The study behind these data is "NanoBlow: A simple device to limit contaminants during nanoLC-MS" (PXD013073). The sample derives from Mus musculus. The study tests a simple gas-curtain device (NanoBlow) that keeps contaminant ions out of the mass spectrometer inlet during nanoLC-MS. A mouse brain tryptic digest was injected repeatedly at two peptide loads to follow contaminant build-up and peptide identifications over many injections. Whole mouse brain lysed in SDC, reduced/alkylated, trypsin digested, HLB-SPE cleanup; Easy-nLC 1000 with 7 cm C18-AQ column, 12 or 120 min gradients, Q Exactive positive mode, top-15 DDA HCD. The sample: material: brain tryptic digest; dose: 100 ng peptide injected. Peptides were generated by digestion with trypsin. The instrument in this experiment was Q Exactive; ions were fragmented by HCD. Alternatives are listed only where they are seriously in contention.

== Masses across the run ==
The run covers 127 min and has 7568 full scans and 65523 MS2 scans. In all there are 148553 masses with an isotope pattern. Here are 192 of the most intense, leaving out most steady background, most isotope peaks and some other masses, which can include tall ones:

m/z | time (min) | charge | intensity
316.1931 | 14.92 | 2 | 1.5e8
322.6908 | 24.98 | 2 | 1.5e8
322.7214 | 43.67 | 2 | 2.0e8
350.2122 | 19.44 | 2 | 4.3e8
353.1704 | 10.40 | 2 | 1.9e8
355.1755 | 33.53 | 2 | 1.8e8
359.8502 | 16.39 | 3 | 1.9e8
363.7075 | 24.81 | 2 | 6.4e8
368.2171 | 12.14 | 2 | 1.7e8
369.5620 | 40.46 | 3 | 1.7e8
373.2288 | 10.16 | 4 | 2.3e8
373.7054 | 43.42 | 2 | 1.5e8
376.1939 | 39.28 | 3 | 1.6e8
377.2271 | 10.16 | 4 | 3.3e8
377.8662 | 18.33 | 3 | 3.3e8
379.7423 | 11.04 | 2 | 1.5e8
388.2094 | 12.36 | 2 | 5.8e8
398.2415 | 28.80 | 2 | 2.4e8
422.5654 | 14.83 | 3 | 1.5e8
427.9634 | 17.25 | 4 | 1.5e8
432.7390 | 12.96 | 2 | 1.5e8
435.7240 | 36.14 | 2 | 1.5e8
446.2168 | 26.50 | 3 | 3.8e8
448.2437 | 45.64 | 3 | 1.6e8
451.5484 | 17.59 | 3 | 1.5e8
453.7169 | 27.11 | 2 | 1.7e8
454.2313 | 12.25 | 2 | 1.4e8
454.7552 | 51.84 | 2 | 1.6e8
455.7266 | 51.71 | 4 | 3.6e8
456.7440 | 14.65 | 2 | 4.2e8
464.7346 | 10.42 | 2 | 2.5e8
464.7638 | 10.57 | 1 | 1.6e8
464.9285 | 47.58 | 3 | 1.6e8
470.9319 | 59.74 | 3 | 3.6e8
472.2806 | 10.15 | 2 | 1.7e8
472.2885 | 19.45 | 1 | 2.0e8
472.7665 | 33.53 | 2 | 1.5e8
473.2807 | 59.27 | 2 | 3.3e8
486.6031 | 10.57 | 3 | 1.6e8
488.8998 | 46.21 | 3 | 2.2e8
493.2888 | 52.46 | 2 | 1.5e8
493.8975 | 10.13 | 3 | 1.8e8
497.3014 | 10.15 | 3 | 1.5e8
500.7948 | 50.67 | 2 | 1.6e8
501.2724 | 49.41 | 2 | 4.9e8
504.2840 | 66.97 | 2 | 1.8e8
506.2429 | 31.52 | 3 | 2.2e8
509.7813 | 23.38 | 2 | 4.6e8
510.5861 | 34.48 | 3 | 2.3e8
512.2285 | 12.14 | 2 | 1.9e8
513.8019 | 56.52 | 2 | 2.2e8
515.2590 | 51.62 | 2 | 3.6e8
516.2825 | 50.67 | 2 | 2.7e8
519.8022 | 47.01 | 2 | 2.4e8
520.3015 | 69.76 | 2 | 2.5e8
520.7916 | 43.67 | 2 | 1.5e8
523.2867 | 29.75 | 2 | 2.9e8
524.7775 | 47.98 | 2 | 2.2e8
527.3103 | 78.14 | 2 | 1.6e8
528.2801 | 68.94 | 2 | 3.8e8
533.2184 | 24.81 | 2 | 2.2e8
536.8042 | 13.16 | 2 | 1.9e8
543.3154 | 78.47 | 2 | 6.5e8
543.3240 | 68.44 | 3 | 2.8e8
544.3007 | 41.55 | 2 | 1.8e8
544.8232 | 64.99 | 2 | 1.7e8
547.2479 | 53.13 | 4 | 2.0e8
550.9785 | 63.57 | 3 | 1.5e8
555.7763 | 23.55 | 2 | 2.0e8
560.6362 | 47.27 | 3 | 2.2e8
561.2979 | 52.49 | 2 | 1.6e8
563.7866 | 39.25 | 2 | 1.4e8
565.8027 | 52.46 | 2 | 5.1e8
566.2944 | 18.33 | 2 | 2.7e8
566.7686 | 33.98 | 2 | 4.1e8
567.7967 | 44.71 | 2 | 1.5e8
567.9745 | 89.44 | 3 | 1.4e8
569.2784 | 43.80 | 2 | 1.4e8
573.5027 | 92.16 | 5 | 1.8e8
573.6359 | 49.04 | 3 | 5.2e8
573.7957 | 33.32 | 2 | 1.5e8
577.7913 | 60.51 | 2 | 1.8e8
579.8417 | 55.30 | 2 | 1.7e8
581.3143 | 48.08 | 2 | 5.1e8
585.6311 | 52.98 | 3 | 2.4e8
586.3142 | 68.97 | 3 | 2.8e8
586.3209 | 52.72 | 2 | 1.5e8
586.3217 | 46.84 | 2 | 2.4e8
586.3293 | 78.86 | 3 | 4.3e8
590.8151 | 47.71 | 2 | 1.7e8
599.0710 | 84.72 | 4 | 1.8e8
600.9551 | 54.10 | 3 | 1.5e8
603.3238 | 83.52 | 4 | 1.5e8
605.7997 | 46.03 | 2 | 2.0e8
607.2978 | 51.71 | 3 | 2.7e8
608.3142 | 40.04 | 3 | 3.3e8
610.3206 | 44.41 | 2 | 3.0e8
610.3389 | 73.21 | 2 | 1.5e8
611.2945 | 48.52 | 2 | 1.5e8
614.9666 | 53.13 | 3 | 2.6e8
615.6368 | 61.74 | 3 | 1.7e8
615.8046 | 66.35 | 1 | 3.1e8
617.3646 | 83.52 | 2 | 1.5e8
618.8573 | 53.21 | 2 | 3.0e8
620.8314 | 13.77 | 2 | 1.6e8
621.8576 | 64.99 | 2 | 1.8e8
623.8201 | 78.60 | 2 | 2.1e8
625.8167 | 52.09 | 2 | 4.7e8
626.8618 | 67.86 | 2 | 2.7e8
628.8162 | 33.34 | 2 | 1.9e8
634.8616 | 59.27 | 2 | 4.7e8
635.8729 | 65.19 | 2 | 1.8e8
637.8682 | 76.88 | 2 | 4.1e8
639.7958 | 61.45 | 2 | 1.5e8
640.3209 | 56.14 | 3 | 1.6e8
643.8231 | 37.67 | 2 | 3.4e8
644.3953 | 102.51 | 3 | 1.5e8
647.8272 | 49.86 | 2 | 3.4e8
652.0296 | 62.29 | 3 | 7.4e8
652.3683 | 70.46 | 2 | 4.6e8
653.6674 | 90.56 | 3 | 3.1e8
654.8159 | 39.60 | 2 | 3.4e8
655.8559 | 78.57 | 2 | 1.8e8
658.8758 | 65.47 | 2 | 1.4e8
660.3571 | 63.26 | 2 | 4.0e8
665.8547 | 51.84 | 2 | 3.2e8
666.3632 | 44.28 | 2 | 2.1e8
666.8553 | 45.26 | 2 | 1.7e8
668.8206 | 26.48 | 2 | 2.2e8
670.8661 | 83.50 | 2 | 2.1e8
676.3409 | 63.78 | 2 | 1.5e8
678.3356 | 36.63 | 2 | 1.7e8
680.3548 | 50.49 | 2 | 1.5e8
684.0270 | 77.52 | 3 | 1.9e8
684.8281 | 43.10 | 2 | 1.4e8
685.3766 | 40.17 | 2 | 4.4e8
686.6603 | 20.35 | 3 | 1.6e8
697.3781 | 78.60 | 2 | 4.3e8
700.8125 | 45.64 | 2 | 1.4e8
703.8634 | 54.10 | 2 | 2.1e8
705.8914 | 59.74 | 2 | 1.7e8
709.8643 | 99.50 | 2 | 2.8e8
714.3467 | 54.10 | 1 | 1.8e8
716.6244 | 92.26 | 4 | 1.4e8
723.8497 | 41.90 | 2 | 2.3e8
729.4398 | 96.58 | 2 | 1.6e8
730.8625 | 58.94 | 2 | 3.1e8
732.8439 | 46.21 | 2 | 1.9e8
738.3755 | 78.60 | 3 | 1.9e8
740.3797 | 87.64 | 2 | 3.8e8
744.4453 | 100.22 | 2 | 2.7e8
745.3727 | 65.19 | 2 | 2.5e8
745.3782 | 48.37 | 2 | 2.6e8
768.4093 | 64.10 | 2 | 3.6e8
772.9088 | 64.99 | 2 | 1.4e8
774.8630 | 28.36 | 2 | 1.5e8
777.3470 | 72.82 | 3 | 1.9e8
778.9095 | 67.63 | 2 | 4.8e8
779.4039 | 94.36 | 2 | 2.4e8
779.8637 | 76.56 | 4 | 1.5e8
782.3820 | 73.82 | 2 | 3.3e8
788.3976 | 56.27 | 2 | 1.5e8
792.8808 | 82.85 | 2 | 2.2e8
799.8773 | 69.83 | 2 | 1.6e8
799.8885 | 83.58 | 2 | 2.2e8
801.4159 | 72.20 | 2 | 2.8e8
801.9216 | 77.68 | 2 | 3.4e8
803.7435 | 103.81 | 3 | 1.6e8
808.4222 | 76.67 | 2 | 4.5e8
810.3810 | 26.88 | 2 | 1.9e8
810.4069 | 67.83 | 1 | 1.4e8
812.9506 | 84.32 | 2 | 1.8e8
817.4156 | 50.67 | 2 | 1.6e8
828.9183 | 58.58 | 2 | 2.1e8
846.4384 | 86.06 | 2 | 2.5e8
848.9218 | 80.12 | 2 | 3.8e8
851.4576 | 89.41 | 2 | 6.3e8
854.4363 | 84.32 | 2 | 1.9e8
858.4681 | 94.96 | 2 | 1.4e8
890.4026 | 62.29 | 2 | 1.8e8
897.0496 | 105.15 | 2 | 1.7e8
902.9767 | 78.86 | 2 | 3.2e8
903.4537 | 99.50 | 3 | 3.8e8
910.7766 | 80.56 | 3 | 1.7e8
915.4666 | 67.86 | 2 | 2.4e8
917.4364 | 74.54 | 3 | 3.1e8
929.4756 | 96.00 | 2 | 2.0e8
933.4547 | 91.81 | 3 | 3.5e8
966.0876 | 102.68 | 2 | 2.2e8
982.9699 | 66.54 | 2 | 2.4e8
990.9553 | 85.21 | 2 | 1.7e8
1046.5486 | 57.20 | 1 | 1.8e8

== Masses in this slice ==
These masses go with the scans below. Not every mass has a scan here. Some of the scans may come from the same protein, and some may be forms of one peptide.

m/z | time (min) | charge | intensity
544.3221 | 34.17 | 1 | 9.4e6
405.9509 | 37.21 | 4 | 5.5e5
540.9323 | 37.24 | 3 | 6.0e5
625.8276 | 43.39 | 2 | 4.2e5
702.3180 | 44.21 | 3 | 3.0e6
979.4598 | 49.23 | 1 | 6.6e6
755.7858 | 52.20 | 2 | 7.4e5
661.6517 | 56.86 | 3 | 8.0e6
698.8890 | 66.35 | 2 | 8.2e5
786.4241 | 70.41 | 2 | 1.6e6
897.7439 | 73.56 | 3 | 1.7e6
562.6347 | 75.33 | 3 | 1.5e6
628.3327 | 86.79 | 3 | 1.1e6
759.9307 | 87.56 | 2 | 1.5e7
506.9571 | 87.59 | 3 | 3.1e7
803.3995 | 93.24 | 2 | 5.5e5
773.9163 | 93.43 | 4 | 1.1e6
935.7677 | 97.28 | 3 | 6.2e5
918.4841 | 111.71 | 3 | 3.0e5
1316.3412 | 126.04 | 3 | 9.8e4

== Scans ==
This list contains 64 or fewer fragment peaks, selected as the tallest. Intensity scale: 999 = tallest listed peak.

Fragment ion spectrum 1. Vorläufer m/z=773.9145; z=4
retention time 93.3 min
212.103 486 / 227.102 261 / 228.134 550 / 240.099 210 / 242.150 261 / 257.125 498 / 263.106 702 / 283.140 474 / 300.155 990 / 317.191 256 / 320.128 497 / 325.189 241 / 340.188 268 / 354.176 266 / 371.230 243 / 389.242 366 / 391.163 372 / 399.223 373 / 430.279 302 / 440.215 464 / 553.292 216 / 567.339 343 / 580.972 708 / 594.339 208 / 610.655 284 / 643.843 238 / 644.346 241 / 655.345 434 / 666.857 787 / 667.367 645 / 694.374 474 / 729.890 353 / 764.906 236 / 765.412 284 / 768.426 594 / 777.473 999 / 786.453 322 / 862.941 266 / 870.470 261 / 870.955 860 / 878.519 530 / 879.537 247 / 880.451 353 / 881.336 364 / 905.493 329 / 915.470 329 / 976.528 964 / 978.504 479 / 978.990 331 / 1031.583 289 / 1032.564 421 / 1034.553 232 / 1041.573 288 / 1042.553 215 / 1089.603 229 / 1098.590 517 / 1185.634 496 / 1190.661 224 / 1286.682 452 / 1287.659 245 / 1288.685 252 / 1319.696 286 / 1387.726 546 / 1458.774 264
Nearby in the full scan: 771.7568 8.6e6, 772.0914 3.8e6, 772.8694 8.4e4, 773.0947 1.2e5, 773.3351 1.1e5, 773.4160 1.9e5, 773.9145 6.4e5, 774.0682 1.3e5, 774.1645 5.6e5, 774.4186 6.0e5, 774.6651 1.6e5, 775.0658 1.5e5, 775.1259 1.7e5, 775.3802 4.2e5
Explained peaks:
mz,ion
777.473,y7
300.155,b3
870.955,y17^2
580.972,y17^3
768.426,b7
228.134,internal VQ
1387.726,y13
878.519,y8
1098.590,y10
257.125,internal QQ
1185.634,y11
212.103,internal PN
978.504,y20^2
694.374,y13^2
283.140,internal PNA
1286.682,y12
655.345,b6
399.223,b4
389.242,y7^2
729.890,y14^2
567.339,y5
430.279,y4
1041.573,y9
765.412,y15^2
354.176,internal PNAA
1458.774,y14
242.150,internal QL
317.191,y3
371.230,a4
644.346,y12^2 M+1
643.843,y12^2
Top candidate: ADIVQQLLQQGASPNAATTSGYTPLHLAAR
How sure: very high
Source protein: Ankyrin-3 (Ank3, G5E8K5)

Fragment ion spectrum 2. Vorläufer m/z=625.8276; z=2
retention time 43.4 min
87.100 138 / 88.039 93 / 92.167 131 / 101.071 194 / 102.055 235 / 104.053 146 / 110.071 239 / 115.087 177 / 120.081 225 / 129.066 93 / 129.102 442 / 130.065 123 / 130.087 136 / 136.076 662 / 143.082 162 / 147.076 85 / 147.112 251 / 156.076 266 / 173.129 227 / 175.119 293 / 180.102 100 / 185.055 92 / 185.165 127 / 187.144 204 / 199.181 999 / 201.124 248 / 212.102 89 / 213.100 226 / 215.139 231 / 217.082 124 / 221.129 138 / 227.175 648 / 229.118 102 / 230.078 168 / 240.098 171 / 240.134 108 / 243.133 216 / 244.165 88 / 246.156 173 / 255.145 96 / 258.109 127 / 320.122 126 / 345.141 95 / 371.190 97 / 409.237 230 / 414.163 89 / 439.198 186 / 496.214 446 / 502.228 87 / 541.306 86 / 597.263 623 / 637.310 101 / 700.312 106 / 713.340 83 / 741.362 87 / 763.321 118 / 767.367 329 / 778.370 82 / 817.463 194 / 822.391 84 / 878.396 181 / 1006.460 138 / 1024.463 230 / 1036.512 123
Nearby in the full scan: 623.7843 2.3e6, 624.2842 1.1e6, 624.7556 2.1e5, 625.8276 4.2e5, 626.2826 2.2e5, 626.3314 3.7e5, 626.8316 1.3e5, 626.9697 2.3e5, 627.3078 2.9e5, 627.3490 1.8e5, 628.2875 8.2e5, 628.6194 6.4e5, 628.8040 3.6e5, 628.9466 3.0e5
Explained peaks:
mz,ion
199.181,a2
227.175,b2
597.263,y6
496.214,y5
767.367,y8
156.076,y1
110.071,immonium H
102.055,immonium E
1024.463,y10
213.100,y2
101.071,immonium Q
439.198,y4
878.396,y9-NH3
1006.460,y10-H2O
371.190,internal LEQ
Top candidate: LLEQGITGPEGH
How sure: very high
Source protein: Dihydropyrimidinase-related protein 4 (Dpysl4, O35098)

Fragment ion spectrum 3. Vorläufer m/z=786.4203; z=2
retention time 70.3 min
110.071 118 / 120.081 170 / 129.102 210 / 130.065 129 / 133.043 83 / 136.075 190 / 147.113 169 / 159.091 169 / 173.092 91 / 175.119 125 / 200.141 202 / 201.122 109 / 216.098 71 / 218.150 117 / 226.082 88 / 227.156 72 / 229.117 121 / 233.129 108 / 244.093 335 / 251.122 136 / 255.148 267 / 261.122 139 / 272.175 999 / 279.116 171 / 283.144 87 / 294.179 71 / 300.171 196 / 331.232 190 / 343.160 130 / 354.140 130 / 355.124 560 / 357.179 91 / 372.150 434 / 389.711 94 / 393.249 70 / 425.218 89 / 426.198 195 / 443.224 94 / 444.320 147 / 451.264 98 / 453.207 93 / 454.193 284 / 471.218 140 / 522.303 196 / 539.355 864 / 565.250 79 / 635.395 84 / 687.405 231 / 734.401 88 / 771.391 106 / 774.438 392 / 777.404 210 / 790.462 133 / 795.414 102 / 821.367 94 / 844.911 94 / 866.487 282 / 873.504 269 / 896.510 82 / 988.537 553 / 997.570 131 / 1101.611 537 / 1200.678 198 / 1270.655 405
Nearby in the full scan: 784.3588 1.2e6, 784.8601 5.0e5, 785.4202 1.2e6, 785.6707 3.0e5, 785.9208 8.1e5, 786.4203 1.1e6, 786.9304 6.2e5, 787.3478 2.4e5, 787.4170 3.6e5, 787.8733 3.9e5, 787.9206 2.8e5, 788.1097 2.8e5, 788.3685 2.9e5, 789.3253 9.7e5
Explained peaks:
mz,ion
355.124,b3-NH3
988.537,y10
1101.611,y11
372.150,b3
774.438,y8
244.093,b2
454.193,b4-NH3
873.504,y9
687.405,y7
129.102,y1-H2O
777.404,precursor-H2O^2
200.141,y2-H2O
1200.678,y12
331.232,y3
147.113,y1
444.320,y4
471.218,b4
354.140,b3-H2O
343.160,internal DQV
229.117,internal LD
218.150,y2
201.122,y2-NH3
443.224,a4
453.207,b4-H2O
357.179,internal GADI
226.082,b2-H2O
216.098,a2
Top candidate: QDQVLDVSGADILAK
How sure: very high
Source protein: Monoacylglycerol lipase ABHD6 (Abhd6, Q8R2Y0)

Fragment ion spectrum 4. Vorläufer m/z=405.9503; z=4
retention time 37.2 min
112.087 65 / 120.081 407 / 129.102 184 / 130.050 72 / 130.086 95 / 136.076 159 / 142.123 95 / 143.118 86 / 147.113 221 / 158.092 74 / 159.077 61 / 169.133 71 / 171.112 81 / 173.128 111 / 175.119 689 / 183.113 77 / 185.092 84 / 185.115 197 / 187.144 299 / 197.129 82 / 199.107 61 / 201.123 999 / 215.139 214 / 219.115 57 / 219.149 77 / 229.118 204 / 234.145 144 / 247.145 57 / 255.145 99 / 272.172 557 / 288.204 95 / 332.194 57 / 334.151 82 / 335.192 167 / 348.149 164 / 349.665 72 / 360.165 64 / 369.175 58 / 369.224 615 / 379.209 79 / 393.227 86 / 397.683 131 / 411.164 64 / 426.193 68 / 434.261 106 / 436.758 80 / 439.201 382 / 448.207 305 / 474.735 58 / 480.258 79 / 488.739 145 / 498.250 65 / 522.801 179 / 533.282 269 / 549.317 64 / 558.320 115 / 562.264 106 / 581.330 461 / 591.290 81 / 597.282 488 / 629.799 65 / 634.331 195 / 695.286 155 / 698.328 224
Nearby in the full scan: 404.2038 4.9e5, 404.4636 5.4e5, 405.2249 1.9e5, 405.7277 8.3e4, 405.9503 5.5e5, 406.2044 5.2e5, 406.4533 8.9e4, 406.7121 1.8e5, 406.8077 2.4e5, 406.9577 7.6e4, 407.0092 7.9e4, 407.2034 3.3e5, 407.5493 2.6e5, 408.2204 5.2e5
Explained peaks:
mz,ion
175.119,y1
369.224,y3
272.172,y2
120.081,immonium F
439.201,b8-H2O^2
448.207,b8^2
185.115,y3^2
348.149,b6^2
695.286,b6
488.739,b9-H2O^2
397.683,b7^2
562.264,b10^2
255.145,y2-NH3
480.258,y4-H2O
158.092,y1-NH3
112.087,immonium R-NH3
411.164,b4
159.077,b2
Top candidate: ASHDFHVTVEEPPR
How sure: very high
Source protein: Neural cell adhesion molecule L1-like protein (Chl1, P70232)

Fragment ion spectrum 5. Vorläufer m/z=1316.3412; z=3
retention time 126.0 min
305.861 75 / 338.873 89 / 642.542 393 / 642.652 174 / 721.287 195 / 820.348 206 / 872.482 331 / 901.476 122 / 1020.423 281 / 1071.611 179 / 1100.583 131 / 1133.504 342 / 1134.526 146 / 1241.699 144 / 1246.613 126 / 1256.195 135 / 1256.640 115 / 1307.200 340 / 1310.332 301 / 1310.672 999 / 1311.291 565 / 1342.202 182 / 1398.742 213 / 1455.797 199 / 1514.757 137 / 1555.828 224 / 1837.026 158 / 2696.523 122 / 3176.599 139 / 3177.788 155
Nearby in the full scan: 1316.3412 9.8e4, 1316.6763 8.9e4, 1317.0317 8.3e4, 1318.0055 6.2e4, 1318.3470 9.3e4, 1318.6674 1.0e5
Explained peaks:
mz,ion
1310.672,precursor-NH3^3
1133.504,b10-H2O
872.482,y8
1310.332,precursor-H2O^3
1020.423,b9-H2O
1398.742,y28^2
820.348,b7-H2O
1455.797,y14
721.287,b6-H2O
1342.202,y27^2
1071.611,y10
1241.699,y12
1256.195,y25^2
1246.613,b24^2
Top candidate: Q[Deamidated]VHDEEVAELLATLQASSQAAAEVDVAVAKPDLTSALR
How sure: very low
Competing matches: QVHDEEVAELLATLQASSQ[Deamidated]AAAEVDVAVAKPDLTSALR (very low); QVHDEEVAELLATLQ[Deamidated]ASSQAAAEVDVAVAKPDLTSALR (very low); QVHDEEVAELLATLQASSQAAAEVDVAVAKPDLTSALR at M+1 (very low)
Source protein: Alpha-internexin (Ina, P46660), if the peptide is right

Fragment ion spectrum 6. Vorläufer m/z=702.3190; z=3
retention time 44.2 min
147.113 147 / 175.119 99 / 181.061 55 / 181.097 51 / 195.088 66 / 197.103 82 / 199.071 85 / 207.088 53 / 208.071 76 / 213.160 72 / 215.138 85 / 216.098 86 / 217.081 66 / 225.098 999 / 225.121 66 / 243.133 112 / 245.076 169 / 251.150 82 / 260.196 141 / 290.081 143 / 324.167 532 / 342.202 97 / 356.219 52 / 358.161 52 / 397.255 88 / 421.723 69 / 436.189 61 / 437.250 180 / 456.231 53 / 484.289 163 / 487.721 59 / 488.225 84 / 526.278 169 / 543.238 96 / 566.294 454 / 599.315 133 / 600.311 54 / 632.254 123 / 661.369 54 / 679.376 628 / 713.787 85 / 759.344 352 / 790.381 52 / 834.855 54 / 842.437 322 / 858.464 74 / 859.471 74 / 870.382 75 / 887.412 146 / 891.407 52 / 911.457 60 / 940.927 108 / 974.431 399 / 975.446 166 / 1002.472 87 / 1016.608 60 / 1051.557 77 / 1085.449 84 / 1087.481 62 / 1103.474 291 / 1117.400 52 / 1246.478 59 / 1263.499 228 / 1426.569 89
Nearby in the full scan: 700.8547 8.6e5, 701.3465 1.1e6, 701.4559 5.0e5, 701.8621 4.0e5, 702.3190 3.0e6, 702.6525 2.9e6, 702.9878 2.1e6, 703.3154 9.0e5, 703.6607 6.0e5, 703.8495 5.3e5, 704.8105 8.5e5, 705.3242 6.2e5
Explained peaks:
mz,ion
225.098,b2
679.376,b6
324.167,b3
566.294,b5
974.431,y8
759.344,y6
842.437,b7
1103.474,y9
1263.499,y10
437.250,b4
484.289,y4
147.113,y1
887.412,y7
290.081,internal C[Carbamidomethyl]E
260.196,y2
599.315,y5
632.254,y10^2
243.133,internal LE
940.927,y15^2
342.202,internal VLE
543.238,y9-H2O^2
1426.569,y11
397.255,y3
1002.472,b8
216.098,internal SQ
713.787,y11^2
215.138,internal LE-CO
199.071,internal ES-H2O
251.150,internal HL
197.103,a2
870.382,y7-NH3
213.160,internal VL
421.723,b7^2
217.081,internal ES
225.121,internal LE-H2O
1246.478,y10-NH3
487.721,y8^2
834.855,y13^2
661.369,b6-H2O
207.088,b2-H2O
356.219,internal LEL
Top candidate: SHVLELYC[Carbamidomethyl]ESQC[Carbamidomethyl]DSHLK
How sure: very high
Source protein: Neural cell adhesion molecule L1-like protein (Chl1, P70232)

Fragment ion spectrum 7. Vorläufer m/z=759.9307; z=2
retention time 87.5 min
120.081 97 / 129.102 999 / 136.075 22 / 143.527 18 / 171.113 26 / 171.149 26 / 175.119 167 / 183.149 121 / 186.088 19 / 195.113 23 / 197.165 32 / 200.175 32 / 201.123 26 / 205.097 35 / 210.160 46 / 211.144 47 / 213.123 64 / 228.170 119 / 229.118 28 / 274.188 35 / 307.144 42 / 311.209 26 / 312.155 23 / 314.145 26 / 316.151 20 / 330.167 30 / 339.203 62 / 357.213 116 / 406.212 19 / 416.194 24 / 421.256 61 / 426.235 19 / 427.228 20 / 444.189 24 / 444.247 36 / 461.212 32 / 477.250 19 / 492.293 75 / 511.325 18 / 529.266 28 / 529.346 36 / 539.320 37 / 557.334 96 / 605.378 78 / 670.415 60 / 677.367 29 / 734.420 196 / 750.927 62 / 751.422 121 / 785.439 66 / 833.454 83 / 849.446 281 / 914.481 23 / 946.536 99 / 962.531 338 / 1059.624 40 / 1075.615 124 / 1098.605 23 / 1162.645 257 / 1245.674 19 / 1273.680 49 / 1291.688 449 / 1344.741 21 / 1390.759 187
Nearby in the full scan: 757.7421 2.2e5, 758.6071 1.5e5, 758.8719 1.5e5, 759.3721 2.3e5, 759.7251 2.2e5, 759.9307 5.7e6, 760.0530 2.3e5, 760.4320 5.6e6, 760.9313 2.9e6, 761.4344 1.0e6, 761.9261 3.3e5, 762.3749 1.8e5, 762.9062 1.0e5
Explained peaks:
mz,ion
1291.688,y11
962.531,y8
849.446,y7
1162.645,y10
734.420,y6
1390.759,y12
175.119,y1
1075.615,y9
751.422,precursor-NH3^2
228.170,b2
357.213,b3
120.081,immonium F
557.334,b5
605.378,y5
492.293,y4
785.439,b7
339.203,b3-H2O
750.927,precursor-H2O^2
421.256,y3
670.415,b6
1273.680,y11-H2O
211.144,b2-NH3
210.160,b2-H2O
539.320,b5-H2O
444.247,b4
274.188,y2
200.175,a2
330.167,internal ESL
229.118,internal VE
201.123,internal SL
1098.605,b10
914.481,b8
312.155,internal ESL-H2O
1344.741,b12
316.151,internal VES
1245.674,b11
426.235,b4-H2O
Top candidate: KVESLLDELAFVR
How sure: very high
Source protein: Alpha-internexin (Ina, P46660)
Probable second peptide in the scan: FGANAILGVSLAVC[Carbamidomethyl]K, 2+, precursor 760.43. Ions: b2 205.097, y2 307.144, y3 406.212, b5 461.212, y4 477.250, y6 677.367, y8 833.454, y9 946.536, y10 1059.624

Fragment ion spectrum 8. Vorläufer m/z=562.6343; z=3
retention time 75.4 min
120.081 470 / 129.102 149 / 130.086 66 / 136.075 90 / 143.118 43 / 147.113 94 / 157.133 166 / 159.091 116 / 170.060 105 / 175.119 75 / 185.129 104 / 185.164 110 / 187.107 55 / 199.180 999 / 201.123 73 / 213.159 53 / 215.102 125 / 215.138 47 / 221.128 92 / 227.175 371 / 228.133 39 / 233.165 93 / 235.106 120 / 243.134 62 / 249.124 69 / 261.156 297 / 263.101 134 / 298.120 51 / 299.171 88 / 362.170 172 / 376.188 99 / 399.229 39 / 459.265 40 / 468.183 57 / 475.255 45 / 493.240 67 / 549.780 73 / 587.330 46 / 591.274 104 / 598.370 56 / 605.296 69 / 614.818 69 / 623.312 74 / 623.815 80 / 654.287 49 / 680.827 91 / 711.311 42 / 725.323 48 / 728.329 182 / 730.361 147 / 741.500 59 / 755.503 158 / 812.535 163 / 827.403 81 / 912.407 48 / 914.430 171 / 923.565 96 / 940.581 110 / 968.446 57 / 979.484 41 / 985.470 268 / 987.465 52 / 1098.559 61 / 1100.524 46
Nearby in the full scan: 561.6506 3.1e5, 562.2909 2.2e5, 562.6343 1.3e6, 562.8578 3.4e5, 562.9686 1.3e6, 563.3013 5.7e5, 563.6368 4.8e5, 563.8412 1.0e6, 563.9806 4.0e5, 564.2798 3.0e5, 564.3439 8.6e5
Explained peaks:
mz,ion
199.180,a2
120.081,immonium F
227.175,b2
261.156,y2
985.470,y9
728.329,y6
362.170,internal VDF
914.430,y8
157.133,internal LA-CO
129.102,y1-H2O
730.361,y13^2
263.101,internal DF
215.102,internal VD
235.106,internal DF-CO
185.164,internal IV-CO
185.129,internal LA
591.274,y5
376.188,y3
147.113,y1
680.827,y12^2
827.403,y7
623.815,y11^2 M+1
623.312,y11^2
549.780,y10^2
493.240,y9^2
130.086,y1-NH3
1098.559,y10
468.183,internal HNTD
968.446,y9-NH3
187.107,internal SV
213.159,internal IV
475.255,internal IVDF
711.311,y6-NH3
Top candidate: LIVDFLASVHNTDNK
How sure: very high
Source protein: Monoacylglycerol lipase ABHD6 (Abhd6, Q8R2Y0)

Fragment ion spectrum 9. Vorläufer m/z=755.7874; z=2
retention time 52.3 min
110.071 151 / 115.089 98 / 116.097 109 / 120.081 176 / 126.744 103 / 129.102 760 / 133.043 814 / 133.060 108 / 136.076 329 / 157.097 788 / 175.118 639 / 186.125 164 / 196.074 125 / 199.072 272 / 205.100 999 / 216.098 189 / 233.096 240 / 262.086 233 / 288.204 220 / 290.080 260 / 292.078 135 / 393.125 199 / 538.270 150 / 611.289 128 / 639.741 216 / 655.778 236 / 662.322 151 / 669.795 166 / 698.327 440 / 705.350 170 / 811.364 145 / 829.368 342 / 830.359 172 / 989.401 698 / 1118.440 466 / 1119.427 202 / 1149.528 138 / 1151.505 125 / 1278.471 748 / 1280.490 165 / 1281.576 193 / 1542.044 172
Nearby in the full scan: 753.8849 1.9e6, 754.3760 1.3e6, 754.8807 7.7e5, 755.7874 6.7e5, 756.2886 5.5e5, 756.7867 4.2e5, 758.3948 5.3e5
Explained peaks:
mz,ion
205.100,a2
133.043,immonium C(cam)
1278.471,y9
989.401,y7
175.118,y1
1118.440,y8
698.327,y5
829.368,y6
136.076,immonium Y
290.080,internal C[Carbamidomethyl]E
233.096,b2
262.086,internal C[Carbamidomethyl]E-CO
288.204,y2
639.741,y9^2
393.125,b3
811.364,y6-H2O
292.078,internal MC[Carbamidomethyl]
611.289,y4
Top candidate: TMC[Carbamidomethyl]EC[Carbamidomethyl]MSC[Carbamidomethyl]YLR
How sure: very high
Source protein: Cullin-3 (Cul3, Q9JLV5)

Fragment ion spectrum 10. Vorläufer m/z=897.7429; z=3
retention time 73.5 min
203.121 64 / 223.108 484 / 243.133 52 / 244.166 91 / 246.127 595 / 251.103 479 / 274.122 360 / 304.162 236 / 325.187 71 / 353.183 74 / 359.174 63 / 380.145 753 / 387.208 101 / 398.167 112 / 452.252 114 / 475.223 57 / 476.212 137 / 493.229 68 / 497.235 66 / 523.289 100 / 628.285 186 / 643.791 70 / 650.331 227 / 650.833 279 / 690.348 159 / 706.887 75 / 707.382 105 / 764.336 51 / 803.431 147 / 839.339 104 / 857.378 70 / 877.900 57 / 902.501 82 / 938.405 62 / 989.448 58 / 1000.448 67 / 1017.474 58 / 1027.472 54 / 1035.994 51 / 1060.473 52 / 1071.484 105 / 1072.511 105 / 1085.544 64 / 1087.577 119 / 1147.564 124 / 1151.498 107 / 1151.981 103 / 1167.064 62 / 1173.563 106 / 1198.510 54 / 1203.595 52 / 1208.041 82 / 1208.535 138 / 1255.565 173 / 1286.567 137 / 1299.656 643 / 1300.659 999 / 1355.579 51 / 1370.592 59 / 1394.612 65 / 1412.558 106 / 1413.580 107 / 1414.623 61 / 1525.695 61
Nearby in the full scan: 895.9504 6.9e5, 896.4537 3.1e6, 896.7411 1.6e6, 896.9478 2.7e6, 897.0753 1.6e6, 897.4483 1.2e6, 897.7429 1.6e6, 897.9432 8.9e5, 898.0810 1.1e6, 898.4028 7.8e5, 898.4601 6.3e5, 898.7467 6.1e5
Explained peaks:
mz,ion
628.285,y10^2
1255.565,y10
1208.535,b11
1000.448,y17^2
1370.592,y11
877.900,y15^2
1027.472,y8
Top candidate: LSTQDFNMAAEIDPMNSDVYHHR
How sure: high
Source protein: Mitochondrial import receptor subunit TOM70 (Tomm70, Q9CZW5)

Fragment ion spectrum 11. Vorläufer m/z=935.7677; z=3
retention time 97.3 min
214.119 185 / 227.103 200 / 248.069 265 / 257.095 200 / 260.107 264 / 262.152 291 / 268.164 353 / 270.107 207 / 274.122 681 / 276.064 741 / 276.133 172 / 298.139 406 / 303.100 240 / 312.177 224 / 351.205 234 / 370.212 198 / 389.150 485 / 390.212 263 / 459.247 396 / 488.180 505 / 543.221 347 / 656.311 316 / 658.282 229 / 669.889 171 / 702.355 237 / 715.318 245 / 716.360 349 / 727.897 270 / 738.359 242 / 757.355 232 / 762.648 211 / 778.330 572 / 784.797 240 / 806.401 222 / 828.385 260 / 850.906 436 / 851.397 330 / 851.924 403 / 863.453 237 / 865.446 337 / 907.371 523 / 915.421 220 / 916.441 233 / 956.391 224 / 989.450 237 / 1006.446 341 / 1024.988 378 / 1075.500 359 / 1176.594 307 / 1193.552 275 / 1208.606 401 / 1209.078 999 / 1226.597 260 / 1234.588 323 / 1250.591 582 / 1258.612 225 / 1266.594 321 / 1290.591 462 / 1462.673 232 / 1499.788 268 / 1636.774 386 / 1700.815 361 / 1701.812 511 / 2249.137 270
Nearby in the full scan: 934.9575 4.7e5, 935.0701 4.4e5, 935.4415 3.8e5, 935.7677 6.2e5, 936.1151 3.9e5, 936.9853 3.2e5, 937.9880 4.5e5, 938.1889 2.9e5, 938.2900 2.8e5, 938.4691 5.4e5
Explained peaks: -
Top candidate: no reliable match

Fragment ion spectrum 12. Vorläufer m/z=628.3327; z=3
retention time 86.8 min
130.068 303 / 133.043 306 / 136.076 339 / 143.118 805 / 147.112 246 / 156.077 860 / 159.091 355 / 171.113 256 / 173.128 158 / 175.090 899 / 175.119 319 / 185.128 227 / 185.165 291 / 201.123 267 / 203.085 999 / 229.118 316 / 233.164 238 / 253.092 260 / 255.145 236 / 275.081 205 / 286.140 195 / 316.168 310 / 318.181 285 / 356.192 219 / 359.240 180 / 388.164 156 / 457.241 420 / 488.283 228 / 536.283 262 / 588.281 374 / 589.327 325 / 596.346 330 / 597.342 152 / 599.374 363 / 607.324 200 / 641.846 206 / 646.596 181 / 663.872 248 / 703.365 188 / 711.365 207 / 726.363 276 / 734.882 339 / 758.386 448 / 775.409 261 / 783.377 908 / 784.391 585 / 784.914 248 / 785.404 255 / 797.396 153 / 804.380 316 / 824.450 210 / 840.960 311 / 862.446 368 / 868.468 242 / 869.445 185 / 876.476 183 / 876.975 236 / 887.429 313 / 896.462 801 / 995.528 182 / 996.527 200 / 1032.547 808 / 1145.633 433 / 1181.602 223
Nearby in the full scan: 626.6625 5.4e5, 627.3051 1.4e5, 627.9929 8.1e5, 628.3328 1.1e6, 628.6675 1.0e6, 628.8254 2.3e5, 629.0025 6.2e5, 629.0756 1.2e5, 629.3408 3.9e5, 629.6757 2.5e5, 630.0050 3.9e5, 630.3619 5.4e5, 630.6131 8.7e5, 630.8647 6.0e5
Explained peaks:
mz,ion
203.085,b2
175.090,a2
1032.547,y9
758.386,y6-NH3
1145.633,y10
862.446,y7
159.091,immonium W
734.882,y13^2
589.327,y5
175.119,y1
840.960,y15^2
316.168,b3
726.363,y13-NH3^2
775.409,y6
876.975,y16^2 M+1
488.283,y4
641.846,y11^2
286.140,internal VAD
876.476,y16^2
359.240,y3
Top candidate: MAIVADHLGLSWTELAR
How sure: very high
Source protein: Ankyrin-3 (Ank3, G5E8K5)

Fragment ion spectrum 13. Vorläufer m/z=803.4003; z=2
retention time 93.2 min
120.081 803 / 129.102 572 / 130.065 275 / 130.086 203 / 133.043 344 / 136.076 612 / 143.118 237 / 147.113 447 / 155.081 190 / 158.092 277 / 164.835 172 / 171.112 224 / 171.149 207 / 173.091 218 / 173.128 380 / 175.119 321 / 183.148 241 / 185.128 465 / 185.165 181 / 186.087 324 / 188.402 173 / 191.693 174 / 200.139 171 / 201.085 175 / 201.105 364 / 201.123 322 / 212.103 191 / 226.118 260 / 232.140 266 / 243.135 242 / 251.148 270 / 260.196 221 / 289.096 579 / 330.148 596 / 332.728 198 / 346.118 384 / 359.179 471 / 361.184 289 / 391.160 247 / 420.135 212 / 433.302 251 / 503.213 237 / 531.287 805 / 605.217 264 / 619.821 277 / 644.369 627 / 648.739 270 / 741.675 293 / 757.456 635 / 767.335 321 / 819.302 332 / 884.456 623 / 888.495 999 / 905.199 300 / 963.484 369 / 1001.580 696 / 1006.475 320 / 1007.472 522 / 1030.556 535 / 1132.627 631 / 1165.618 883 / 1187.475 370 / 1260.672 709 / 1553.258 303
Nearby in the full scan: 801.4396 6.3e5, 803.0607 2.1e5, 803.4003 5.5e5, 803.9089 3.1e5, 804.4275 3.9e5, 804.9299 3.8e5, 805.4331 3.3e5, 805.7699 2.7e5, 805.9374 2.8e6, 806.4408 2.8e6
Explained peaks:
mz,ion
888.495,y8
531.287,y5
1260.672,y11
1001.580,y9
757.456,y7
1132.627,y10
644.369,y6
346.118,b3
133.043,immonium C(cam)
186.087,b2
175.119,y1
361.184,y3
158.092,a2
232.140,y2
605.217,b5
420.135,internal C[Carbamidomethyl]QM
Top candidate: NAC[Carbamidomethyl]QMLMILGLEGR
How sure: very high
Source protein: Cullin-3 (Cul3, Q9JLV5)

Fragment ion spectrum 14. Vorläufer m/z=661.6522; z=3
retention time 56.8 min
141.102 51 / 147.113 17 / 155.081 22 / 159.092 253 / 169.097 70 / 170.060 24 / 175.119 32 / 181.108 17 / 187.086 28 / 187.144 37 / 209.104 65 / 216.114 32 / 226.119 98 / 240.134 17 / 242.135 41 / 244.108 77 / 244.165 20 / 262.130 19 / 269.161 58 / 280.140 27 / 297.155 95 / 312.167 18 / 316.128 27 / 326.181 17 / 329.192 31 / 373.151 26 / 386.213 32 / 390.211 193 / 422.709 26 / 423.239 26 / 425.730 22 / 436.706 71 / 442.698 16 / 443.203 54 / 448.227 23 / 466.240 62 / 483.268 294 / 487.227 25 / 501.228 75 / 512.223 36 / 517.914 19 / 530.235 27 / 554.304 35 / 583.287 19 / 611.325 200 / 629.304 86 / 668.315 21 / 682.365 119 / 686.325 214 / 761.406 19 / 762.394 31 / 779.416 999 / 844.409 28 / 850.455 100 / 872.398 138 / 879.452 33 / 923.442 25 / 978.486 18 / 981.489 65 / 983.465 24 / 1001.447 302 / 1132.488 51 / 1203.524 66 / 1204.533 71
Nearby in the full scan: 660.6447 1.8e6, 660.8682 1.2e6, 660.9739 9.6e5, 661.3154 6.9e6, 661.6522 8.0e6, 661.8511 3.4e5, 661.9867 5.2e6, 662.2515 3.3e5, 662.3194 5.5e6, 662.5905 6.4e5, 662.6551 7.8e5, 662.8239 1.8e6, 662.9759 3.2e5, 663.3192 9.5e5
Explained peaks:
mz,ion
779.416,y9
1001.447,b9
483.268,y5
159.092,immonium W
686.325,b7
611.325,y7
390.211,y9^2
872.398,b8
682.365,y8
850.455,y10
226.119,internal PAG
297.155,internal APAG
629.304,b6
244.108,internal GW
501.228,b9^2
436.706,b8^2
1204.533,b11 M+1
169.097,internal AP
1203.524,b11
209.104,b2
981.489,y11
466.240,y5-NH3
443.203,b4
1132.488,b10
141.102,internal AP-CO
242.135,y5^2
512.223,b5-H2O
554.304,y6
386.213,y4
216.114,internal GW-CO
175.119,y1
762.394,y9-NH3
329.192,y3
844.409,a8
316.128,internal WE
530.235,b5
280.140,b3
373.151,internal GWE
425.730,y10^2
155.081,internal PG
668.315,b7-H2O
262.130,b3-H2O
312.167,y3-NH3
181.108,a2
240.134,internal APA
Top candidate: HAAYSVGWEMAPAGAPGPGR at M+1
How sure: high
Source protein: Immunoglobulin superfamily member 8 (Igsf8, Q8R366)

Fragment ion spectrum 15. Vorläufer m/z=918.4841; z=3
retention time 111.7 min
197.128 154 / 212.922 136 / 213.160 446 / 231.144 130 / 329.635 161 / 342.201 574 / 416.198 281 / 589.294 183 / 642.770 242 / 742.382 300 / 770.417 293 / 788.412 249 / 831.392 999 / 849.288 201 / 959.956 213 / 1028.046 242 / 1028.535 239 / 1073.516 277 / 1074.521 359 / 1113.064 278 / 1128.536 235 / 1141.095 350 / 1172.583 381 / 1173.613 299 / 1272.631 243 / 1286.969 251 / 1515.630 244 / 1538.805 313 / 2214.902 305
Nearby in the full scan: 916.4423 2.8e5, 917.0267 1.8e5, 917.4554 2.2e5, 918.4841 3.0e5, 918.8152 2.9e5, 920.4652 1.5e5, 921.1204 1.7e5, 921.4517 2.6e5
Explained peaks:
mz,ion
831.392,y7
342.201,b3
213.160,b2
1172.583,y10
1074.521,y9 M+1
1141.095,y22^2
1538.805,y14
416.198,y7^2
1073.516,y9
1272.631,b13
1028.535,y19^2
197.128,internal PV
Top candidate: LVEMGPAGAQ[Deamidated]FLGPVIVEIPHFGSMR
How sure: low
Competing matches: LVEMGPAGAQFLGPVIVEIPHFGSMR at M+1 (low)
Source protein: Ankyrin-3 (Ank3, G5E8K5)

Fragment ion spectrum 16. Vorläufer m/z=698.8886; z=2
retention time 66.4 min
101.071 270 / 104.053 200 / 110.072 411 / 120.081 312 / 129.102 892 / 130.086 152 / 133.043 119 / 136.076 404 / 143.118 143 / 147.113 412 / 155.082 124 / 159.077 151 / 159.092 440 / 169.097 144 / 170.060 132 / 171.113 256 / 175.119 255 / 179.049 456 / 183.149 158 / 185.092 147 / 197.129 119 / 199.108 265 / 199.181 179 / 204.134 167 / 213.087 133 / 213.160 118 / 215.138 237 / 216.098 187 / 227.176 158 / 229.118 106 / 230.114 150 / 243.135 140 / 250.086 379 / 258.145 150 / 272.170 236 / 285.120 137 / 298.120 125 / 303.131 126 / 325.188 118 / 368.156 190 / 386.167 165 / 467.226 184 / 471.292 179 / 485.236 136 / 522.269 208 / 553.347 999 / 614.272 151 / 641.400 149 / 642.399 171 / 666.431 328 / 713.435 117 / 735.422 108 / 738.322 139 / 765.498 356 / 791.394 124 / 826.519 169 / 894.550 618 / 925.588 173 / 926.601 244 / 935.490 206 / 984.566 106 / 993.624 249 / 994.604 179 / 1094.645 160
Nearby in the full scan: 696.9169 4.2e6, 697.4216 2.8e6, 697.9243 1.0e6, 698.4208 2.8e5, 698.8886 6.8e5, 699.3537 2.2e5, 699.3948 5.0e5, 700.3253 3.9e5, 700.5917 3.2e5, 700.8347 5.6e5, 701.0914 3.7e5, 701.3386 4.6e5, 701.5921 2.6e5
Explained peaks:
mz,ion
553.347,y5
765.498,y7
666.431,y6
175.119,y1
272.170,y2
216.098,b3
386.167,b5-H2O
159.077,b2
285.120,b4-H2O
485.236,b6-H2O
303.131,b4
Top candidate: TGGSTVEVIPALPR
How sure: high
Source protein: Trafficking protein particle complex subunit 9 (Trappc9, Q3U0M1)

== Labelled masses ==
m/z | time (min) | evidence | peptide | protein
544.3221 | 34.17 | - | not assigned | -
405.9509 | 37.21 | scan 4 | ASHDFHVTVEEPPR | Chl1
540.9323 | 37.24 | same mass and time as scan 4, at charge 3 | ASHDFHVTVEEPPR | Chl1
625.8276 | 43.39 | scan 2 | LLEQGITGPEGH | Dpysl4
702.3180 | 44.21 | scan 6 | SHVLELYC[Carbamidomethyl]ESQC[Carbamidomethyl]DSHLK | Chl1
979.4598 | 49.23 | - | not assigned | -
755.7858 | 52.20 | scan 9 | TMC[Carbamidomethyl]EC[Carbamidomethyl]MSC[Carbamidomethyl]YLR | Cul3
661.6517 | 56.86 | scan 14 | HAAYSVGWEMAPAGAPGPGR at M+1 | Igsf8
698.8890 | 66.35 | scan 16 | TGGSTVEVIPALPR | Trappc9
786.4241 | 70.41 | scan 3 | QDQVLDVSGADILAK | Abhd6
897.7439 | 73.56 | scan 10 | LSTQDFNMAAEIDPMNSDVYHHR | Tomm70
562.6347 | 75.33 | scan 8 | LIVDFLASVHNTDNK | Abhd6
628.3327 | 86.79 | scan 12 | MAIVADHLGLSWTELAR | Ank3
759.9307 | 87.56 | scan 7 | KVESLLDELAFVR | Ina
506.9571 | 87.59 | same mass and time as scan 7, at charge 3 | KVESLLDELAFVR | Ina
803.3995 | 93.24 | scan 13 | NAC[Carbamidomethyl]QMLMILGLEGR | Cul3
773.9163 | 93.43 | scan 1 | ADIVQQLLQQGASPNAATTSGYTPLHLAAR | Ank3
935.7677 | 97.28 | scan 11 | not assigned | -
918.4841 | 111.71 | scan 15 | LVEMGPAGAQ[Deamidated]FLGPVIVEIPHFGSMR (uncertain) | Ank3
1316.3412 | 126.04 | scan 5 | Q[Deamidated]VHDEEVAELLATLQASSQAAAEVDVAVAKPDLTSALR (only a guess) | Ina, if the peptide is right

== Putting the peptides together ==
- Scans 1, 12 and 15: 3 peptides of Ankyrin-3 (Ank3, G5E8K5). These scans cover residues 495-524, 1047-1072 and 1482-1498 of its 1961 residues.
- Scans 3 and 8: 2 peptides of Monoacylglycerol lipase ABHD6 (Abhd6, Q8R2Y0). These scans cover residues 277-291 and 319-333 of its 336 residues.
- Scans 4 and 6: 2 peptides of Neural cell adhesion molecule L1-like protein (Chl1, P70232). These scans cover residues 319-332 and 529-545 of its 1209 residues.
- Scans 9 and 13: 2 peptides of Cullin-3 (Cul3, Q9JLV5). These scans cover residues 185-198 and 312-322 of its 768 residues.